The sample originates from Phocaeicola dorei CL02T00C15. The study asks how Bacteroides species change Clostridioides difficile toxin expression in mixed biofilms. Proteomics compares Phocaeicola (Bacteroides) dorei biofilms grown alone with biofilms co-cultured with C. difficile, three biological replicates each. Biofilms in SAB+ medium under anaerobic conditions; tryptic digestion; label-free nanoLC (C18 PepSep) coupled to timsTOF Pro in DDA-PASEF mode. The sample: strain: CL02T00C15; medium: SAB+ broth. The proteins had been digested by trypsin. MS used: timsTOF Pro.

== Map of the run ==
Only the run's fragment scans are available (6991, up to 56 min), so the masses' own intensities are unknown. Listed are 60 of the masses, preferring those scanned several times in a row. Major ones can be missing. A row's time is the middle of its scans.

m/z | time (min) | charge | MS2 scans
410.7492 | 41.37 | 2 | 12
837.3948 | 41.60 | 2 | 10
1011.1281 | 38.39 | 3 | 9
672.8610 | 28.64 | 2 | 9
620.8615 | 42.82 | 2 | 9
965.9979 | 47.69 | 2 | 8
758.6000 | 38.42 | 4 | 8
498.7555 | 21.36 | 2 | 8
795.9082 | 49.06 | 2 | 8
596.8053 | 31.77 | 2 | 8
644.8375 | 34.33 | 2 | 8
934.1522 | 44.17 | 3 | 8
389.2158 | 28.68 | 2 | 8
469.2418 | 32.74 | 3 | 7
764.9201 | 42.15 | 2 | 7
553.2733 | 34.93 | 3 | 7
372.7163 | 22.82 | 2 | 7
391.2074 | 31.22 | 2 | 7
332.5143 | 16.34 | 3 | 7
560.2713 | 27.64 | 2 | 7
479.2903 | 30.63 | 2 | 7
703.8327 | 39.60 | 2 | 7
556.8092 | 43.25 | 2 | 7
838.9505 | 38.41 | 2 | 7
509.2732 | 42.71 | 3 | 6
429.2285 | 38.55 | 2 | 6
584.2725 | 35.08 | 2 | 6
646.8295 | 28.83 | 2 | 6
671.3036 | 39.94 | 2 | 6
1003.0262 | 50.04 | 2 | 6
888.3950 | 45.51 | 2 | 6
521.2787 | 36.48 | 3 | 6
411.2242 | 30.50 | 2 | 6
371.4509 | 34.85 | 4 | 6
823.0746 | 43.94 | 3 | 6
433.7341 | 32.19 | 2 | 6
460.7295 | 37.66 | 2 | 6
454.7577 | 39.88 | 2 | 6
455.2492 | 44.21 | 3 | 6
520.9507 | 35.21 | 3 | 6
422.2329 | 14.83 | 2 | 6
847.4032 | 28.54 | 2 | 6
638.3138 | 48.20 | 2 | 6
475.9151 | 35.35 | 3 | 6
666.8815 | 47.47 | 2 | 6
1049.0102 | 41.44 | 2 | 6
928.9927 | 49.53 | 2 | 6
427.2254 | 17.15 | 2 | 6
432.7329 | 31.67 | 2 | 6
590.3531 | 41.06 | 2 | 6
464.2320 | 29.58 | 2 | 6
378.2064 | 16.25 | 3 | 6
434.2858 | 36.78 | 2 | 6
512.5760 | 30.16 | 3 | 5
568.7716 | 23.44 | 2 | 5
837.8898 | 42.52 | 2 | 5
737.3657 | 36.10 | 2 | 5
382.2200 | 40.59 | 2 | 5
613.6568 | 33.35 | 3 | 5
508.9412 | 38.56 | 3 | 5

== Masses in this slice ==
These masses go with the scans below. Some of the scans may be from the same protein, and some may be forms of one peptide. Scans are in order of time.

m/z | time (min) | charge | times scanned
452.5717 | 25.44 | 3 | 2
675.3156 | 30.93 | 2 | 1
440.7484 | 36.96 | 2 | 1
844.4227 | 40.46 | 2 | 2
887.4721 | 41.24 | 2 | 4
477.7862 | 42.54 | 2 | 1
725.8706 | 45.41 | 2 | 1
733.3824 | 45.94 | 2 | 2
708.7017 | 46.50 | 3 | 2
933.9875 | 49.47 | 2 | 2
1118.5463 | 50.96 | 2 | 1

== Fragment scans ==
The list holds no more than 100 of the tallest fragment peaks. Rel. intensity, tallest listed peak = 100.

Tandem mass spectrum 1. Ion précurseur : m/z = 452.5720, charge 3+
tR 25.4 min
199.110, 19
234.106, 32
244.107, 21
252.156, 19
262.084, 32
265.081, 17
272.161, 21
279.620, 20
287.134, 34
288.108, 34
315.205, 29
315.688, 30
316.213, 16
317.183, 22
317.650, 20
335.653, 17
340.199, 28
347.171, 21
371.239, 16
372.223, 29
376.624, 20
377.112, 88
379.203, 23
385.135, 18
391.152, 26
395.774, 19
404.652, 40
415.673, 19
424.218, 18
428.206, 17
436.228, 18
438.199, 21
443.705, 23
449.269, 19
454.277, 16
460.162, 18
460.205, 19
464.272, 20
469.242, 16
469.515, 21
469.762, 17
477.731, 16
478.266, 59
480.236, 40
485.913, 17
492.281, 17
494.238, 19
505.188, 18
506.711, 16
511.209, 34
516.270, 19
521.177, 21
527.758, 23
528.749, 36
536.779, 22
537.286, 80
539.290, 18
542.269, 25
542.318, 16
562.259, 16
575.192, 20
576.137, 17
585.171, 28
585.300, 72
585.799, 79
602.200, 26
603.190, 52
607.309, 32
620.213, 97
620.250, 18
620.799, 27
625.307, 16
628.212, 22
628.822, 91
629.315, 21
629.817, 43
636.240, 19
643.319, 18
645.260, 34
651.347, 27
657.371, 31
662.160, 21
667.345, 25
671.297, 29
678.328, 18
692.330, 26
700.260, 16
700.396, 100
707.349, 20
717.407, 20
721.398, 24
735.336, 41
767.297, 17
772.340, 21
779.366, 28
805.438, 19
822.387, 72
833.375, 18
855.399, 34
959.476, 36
First choice: VSPLHTNEYPAK 99%
Fragment ions:
628.822 y11 2+
585.799 y10 2+ isotope
822.387 y7
585.300 y10 2+
478.266 y4
480.236 y8 2+
959.476 y8
607.309 y5
315.205 y3
536.779 y9 2+

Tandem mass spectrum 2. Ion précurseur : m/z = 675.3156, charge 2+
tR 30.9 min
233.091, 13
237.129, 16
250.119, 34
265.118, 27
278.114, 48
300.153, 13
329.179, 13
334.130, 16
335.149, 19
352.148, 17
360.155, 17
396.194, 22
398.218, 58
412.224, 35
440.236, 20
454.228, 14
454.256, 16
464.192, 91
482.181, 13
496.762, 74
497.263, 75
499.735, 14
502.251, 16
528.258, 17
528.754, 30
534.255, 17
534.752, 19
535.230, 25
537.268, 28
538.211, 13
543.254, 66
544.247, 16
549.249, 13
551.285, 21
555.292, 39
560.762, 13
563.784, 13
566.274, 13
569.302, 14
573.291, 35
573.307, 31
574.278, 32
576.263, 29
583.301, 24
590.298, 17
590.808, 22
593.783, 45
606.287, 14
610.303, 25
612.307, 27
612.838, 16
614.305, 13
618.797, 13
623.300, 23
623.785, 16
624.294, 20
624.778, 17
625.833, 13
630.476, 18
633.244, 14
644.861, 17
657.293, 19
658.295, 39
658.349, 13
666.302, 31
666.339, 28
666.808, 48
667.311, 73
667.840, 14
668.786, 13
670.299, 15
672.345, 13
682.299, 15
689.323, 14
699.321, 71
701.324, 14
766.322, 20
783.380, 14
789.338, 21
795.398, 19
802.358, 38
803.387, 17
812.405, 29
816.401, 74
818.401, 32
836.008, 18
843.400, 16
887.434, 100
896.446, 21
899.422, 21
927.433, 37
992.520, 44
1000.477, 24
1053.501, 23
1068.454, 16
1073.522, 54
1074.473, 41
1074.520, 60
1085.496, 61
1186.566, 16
First choice: YTSADLDWHNK 99%
Fragment ions:
667.311 parent-NH3 2+ isotope
699.321 y5
543.254 y9 2+
1085.496 y9
398.218 y3
666.808 parent-NH3 2+
593.783 y10 2+
927.433 y7
666.302 parent-H2O 2+
812.405 y6
265.118 b2
766.322 b7
534.752 y9-H2O 2+ isotope
534.255 y9-H2O 2+
352.148 b3
1068.454 y9-NH3
1186.566 y10
682.299 y5-NH3
499.735 y8 2+
300.153 ADL internal
538.211 b5
Probable co-eluting peptide: NYWAGSVHSAMK, 2+, precursor 675.82. Ions: b2 278.114, b3 464.192, b4 535.230, y6 672.345, y8 816.401, y9 887.434, y10 1073.522

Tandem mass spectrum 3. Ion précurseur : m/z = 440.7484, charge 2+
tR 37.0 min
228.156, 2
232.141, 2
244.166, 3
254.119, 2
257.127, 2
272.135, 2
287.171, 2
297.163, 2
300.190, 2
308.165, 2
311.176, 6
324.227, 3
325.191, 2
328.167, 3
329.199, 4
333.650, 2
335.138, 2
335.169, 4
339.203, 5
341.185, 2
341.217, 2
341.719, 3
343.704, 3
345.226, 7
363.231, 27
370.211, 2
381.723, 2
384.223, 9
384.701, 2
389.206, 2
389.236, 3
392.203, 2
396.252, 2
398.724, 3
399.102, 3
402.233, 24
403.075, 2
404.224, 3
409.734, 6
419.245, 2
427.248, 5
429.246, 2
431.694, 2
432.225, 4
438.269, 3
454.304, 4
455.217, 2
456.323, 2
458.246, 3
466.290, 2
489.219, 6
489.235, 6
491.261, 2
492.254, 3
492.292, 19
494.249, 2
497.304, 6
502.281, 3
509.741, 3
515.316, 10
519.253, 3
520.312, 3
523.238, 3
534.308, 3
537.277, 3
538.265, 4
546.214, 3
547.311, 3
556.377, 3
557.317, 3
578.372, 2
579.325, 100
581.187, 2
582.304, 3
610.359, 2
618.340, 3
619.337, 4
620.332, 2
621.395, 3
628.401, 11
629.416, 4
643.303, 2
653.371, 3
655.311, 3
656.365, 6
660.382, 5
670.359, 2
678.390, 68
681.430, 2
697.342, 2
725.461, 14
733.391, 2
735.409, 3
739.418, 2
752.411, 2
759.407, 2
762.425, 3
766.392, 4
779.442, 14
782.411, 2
First choice: TTVSFLGR 99%
Fragment ions:
579.325 y5
678.390 y6
492.292 y4
779.442 y7
345.226 y3
660.382 y6-H2O
762.425 y7-NH3
232.141 y2
389.206 b4

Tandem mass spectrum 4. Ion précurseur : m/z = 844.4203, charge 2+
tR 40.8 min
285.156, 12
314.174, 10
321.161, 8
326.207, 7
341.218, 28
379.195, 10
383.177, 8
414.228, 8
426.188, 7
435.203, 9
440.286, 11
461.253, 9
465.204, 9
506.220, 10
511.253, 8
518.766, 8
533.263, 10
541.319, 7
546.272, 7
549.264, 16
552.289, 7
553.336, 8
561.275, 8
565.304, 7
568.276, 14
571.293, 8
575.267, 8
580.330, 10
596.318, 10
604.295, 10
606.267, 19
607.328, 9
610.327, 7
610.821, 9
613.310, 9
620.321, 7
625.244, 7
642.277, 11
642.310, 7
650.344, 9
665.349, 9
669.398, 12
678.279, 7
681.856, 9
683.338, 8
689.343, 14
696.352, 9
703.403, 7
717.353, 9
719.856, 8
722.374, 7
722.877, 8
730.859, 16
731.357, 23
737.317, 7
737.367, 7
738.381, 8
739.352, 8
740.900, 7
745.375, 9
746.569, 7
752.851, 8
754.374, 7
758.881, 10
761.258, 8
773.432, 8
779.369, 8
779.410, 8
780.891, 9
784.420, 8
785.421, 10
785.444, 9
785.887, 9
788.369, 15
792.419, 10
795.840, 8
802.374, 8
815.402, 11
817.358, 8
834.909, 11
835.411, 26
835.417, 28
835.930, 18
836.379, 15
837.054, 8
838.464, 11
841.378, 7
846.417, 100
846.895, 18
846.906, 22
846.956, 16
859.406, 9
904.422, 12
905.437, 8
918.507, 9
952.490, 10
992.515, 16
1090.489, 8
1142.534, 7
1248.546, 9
First choice: NILVTGAN(+0.98)GQLGNEMR 98%
Fragment ions:
835.417 parent-H2O 2+
341.218 b3
731.357 y14 2+ isotope
606.267 y5
730.859 y14 2+
669.398 b7
904.422 y8
440.286 b4
952.490 b10-NH3
435.203 y3
1248.546 y12
1090.489 y10
784.420 b8

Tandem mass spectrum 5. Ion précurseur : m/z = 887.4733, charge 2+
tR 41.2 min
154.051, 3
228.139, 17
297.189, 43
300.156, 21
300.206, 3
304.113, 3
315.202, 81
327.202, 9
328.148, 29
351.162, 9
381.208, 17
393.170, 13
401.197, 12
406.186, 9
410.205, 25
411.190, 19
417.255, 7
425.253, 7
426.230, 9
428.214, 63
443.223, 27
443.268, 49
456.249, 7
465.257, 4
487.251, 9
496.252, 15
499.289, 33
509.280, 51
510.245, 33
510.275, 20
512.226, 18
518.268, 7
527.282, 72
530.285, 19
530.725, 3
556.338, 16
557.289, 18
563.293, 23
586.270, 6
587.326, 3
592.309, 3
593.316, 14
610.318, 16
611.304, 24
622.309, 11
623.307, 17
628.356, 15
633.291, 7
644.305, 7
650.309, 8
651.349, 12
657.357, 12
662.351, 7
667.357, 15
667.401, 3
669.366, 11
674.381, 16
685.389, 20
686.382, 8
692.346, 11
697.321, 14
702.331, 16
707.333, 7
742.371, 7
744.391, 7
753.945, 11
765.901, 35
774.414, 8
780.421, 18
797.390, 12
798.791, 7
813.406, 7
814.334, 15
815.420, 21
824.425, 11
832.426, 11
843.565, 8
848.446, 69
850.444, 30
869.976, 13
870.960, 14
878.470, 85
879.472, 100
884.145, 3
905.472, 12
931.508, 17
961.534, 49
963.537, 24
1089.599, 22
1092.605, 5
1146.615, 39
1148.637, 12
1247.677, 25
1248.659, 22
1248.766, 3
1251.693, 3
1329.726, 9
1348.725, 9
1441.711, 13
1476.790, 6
First choice: QVAEVTGGALYEIQPAK 99%
Fragment ions:
878.470 parent-H2O 2+
315.202 y3
527.282 b5
848.446 y7
428.214 b4
509.280 b5-H2O
443.268 y4
961.534 y8
1146.615 y11
499.289 a5
1247.677 y12
410.205 b4-H2O
611.304 b6-NH3
1089.599 y10
300.156 VAE internal
685.389 y6
411.190 b4-NH3
556.338 y5
610.318 b6-H2O
1441.711 b14-H2O
1329.726 y13-NH3
426.230 y4-NH3
425.253 y4-H2O
742.371 b8
813.406 b9

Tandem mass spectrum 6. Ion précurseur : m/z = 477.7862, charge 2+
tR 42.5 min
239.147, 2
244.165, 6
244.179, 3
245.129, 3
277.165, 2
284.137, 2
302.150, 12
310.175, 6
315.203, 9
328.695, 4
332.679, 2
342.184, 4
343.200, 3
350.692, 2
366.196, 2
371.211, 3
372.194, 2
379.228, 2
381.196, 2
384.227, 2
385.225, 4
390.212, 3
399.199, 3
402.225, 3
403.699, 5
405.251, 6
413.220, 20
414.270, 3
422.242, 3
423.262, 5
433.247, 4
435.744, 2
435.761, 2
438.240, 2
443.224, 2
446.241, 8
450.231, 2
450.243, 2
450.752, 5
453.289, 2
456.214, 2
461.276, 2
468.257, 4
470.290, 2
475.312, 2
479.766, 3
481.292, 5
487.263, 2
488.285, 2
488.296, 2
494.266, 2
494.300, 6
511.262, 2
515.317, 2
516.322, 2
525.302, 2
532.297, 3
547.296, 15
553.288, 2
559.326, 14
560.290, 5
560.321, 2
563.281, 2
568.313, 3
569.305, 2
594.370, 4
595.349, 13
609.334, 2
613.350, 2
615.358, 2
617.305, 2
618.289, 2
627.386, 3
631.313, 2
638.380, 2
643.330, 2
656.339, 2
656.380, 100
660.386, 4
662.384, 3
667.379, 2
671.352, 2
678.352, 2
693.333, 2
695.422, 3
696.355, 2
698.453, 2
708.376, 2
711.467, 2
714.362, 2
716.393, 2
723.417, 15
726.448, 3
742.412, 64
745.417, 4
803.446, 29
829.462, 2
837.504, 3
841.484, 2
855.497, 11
First choice: VIFTAIYK 99%
Fragment ions:
742.412 y6
595.349 y5
855.497 y7
310.175 y2
494.300 y4
405.251 y3-H2O
423.262 y3
433.247 IFTA internal
627.386 b6-H2O
461.276 b4

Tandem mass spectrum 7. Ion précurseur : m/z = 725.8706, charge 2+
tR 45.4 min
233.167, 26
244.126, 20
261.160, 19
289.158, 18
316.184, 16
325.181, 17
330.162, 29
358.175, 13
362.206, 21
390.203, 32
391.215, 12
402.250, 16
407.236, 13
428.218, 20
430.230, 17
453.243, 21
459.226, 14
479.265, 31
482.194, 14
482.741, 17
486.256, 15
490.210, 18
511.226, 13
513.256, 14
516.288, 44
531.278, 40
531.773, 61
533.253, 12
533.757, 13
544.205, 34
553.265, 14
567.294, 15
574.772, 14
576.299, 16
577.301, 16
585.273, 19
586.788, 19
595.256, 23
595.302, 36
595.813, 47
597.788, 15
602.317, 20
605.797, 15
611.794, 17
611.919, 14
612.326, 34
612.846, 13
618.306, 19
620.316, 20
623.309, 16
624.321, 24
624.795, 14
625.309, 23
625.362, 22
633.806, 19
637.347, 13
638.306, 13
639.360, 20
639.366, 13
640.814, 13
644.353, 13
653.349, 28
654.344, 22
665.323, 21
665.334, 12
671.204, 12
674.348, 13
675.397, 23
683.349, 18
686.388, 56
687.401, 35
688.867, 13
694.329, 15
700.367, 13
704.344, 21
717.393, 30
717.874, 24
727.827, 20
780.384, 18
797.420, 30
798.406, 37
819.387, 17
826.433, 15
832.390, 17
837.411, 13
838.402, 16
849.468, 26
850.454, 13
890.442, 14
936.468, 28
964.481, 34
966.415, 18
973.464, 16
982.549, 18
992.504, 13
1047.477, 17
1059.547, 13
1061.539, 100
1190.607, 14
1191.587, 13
First choice: LFEPDYGLNLNR 99%
Fragment ions:
1061.539 y9
686.388 y6
516.288 y4
531.278 y9 2+
964.481 y8
390.203 b3
233.167 a2
849.468 y7
362.206 a3
261.160 b2
586.788 y10-H2O 2+
289.158 y2
482.741 y8 2+
402.250 y3

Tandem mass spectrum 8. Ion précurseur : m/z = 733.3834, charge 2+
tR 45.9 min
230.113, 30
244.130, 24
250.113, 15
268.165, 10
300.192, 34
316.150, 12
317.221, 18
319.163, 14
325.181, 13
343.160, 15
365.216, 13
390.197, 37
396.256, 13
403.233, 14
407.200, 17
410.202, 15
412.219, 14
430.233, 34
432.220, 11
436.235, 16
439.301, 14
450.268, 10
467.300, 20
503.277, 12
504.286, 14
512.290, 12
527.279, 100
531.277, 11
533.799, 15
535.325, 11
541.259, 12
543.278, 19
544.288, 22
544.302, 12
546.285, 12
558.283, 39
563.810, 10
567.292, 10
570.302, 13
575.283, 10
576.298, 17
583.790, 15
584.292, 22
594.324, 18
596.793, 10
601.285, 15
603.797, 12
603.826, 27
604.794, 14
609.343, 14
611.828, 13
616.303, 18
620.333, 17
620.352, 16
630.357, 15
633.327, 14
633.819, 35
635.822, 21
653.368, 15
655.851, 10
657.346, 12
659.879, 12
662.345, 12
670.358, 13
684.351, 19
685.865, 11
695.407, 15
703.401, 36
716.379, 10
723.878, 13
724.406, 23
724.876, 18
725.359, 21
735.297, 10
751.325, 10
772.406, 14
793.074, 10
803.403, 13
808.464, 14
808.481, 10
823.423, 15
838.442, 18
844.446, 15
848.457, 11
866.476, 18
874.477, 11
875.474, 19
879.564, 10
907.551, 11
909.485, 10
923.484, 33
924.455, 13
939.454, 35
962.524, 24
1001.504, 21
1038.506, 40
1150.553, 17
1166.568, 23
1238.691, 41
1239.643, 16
First choice: SLVQDGYSIIAGDK 99%
Fragment ions:
1038.506 y10
390.197 y4
703.401 y7
300.192 b3
923.484 y9
244.130 y2-H2O
1166.568 y11
543.278 b5
724.876 parent-NH3 2+
866.476 y8
343.160 VQD internal
583.790 y11 2+
633.327 y12 2+
319.163 y3
503.277 y5
848.457 y8-H2O
575.283 y11-NH3 2+

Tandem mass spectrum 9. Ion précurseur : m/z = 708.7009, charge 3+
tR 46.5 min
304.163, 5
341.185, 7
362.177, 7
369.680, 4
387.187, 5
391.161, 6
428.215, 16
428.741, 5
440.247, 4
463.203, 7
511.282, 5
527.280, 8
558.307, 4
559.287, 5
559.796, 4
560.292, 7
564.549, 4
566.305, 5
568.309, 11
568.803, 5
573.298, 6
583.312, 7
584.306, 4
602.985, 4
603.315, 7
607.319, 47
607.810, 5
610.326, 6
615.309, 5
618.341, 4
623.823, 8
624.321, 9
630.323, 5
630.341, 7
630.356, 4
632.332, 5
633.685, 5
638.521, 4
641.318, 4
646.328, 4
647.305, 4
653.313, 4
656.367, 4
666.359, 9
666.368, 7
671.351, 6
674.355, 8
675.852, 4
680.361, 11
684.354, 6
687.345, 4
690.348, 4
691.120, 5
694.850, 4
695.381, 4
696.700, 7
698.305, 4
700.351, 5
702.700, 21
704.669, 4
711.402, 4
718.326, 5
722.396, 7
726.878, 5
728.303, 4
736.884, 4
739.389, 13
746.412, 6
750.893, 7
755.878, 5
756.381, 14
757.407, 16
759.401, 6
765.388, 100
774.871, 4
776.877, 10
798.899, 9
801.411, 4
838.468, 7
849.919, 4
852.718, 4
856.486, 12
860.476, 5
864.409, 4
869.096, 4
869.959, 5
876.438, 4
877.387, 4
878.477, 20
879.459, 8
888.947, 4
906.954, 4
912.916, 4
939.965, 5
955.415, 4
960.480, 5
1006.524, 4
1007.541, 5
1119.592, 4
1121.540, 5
First choice: EKETLGVVFDQIGTPTYAR 99%
Fragment ions:
765.388 y7
607.319 y5
702.700 parent-H2O 3+
878.477 y8
757.407 b7
739.389 b7-H2O
856.486 b8
680.361 b12 2+
624.321 b11 2+ isotope
623.823 b11 2+
838.468 b8-H2O
750.893 b14-NH3 2+
583.312 b5-H2O
671.351 b12-H2O 2+
759.401 b14 2+
391.161 FDQ internal
684.354 y12 2+
387.187 b3
428.741 b8 2+
700.351 b13-NH3 2+
939.965 b17 2+
1121.540 y10
860.476 y8-H2O
304.163 y5 2+
615.309 b11-NH3 2+
1006.524 y9
559.796 b10 2+
641.318 b6-NH3
690.348 y6-H2O
849.919 b16-NH3 2+

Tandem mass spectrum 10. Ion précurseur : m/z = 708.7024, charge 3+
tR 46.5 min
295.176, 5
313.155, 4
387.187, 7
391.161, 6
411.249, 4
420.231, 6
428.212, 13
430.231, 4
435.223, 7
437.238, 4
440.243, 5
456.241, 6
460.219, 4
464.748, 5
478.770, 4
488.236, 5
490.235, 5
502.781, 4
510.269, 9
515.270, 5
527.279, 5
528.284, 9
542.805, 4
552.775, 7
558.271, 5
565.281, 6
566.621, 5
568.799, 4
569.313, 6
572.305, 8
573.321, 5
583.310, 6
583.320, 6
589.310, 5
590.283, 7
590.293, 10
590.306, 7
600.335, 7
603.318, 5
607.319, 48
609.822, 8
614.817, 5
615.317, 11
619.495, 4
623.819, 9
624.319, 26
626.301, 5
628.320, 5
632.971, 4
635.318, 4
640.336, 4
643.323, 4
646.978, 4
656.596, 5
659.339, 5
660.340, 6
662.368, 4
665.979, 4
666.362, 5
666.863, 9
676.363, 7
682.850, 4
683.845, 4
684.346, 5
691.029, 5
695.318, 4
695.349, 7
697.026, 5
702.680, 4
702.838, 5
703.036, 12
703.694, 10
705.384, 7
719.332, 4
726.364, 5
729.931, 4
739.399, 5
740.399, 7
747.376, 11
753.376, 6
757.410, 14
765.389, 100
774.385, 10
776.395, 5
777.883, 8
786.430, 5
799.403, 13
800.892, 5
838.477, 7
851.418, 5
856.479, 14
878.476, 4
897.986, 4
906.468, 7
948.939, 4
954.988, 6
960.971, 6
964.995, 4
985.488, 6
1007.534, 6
The same precursor as scan 9 and at about the same time. Recurring here: that scan's b3, b7, b8, b11 2+, y5, y7, y8 and y12 2+.
First choice: EKETLGVVFDQIGTPTYAR 90%
Fragment ions:
765.389 y7
607.319 y5
856.479 b8
757.410 b7
799.403 b15-NH3 2+
747.376 y7-H2O
590.293 y5-NH3
623.819 b11 2+
510.269 y4
387.187 b3
552.775 y10-NH3 2+
391.161 FDQ internal
583.310 b5-H2O
420.231 b8-NH3 2+
488.236 b4
589.310 y5-H2O
626.301 y11-NH3 2+
684.346 y12 2+
614.817 b11-H2O 2+
739.399 b7-H2O
640.336 b6-H2O
878.476 y8

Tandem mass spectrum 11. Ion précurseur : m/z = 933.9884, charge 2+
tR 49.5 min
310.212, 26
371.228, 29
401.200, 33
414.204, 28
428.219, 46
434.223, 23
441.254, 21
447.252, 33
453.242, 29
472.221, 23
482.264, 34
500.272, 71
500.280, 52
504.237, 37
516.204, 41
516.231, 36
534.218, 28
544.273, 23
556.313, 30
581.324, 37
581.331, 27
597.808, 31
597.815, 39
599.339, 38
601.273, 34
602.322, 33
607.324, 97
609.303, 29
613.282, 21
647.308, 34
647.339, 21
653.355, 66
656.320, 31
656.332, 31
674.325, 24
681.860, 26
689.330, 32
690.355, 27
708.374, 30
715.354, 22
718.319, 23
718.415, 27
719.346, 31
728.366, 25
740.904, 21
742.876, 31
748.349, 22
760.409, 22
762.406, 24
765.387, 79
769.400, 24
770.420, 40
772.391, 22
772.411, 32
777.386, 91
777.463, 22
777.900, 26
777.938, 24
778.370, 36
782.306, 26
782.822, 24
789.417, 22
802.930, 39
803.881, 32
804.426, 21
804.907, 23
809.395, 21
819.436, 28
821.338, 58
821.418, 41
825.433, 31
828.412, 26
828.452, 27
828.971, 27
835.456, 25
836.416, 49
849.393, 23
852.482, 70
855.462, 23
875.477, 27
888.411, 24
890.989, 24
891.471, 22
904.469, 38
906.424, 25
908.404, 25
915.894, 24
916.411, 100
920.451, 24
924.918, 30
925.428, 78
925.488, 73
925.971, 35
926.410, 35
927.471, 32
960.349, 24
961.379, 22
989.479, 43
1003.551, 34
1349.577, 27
First choice: ETLGVVFDQIGTPTYAR 99%
Fragment ions:
607.324 y5
765.387 y7
925.488 parent-NH3 2+
500.272 b5
989.479 b9
599.339 b6
482.264 b5-H2O
401.200 b4
708.374 y6
690.355 y6-H2O
581.331 b6-H2O
762.406 y14 2+
748.349 y7-NH3

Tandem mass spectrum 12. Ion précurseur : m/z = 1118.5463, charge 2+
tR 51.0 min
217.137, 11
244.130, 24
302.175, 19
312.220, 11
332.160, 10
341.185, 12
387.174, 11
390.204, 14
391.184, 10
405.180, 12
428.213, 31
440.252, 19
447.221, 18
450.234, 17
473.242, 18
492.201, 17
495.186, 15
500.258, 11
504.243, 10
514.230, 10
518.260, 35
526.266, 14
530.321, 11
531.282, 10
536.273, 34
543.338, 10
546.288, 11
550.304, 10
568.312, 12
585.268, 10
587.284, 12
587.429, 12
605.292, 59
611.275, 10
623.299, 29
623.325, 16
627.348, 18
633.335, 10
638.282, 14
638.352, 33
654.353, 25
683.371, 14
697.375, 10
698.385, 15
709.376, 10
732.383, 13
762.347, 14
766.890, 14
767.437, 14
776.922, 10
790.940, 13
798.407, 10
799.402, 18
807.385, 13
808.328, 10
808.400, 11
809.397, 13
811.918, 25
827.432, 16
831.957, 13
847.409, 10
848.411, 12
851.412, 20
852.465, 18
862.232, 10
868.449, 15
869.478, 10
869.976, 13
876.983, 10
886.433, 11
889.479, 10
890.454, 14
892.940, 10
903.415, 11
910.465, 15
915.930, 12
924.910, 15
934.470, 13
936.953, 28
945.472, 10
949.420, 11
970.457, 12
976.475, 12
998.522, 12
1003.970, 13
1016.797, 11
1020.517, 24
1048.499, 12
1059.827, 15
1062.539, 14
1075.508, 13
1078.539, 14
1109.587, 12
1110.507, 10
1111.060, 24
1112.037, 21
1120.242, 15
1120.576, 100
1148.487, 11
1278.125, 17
First choice: YSITASPDNVLEFSYVGM(+15.99)VK 90%
Fragment ions:
605.292 b6-H2O
518.260 b5-H2O
536.273 b5
623.299 b6
936.953 y17 2+
447.221 b4-H2O
799.402 y7
450.234 y4
807.385 y14 2+
1075.508 y9
1048.499 b10
886.433 y16 2+
949.420 b9
798.407 y14-H2O 2+

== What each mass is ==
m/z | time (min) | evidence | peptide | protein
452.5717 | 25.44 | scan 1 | VSPLHTNEYPAK | rfbD
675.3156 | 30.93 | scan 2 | YTSADLDWHNK | Flavodoxin (A0A4V2WXH0)
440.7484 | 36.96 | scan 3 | TTVSFLGR | TonB-dependent receptor (A0A6L3IW14)
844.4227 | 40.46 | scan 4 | NILVTGAN(+0.98)GQLGNEMR | rfbD
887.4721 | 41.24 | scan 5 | QVAEVTGGALYEIQPAK | Flavodoxin (A0A4V2WXH0)
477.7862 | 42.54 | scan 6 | VIFTAIYK | rfbD
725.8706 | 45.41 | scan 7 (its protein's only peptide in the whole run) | LFEPDYGLNLNR | sufD (rests on one peptide)
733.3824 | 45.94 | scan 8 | SLVQDGYSIIAGDK | TonB-dependent receptor (A0A6L3IW14)
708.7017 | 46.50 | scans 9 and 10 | EKETLGVVFDQIGTPTYAR | rfbD
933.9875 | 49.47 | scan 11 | ETLGVVFDQIGTPTYAR | rfbD
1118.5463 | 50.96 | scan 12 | YSITASPDNVLEFSYVGM(+15.99)VK | TonB-dependent receptor (A0A6L3IW14)

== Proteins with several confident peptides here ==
- Scans 1, 4, 6, 9, 10 and 11: 5 peptides of dTDP-4-dehydrorhamnose reductase (rfbD, A0A076IS79). These scans cover residues 3-18, 171-189, 194-201 and 236-247 of its 285 residues.
- Scans 2 and 5: 2 peptides of Flavodoxin (F2Z07_08620, A0A4V2WXH0). These scans cover residues 44-60 and 62-72 of its 178 residues.
- Scans 3, 8 and 12: 3 peptides of TonB-dependent receptor (F2Z07_03435, A0A6L3IW14). These scans cover residues 72-91, 566-573 and 772-785 of its 1012 residues.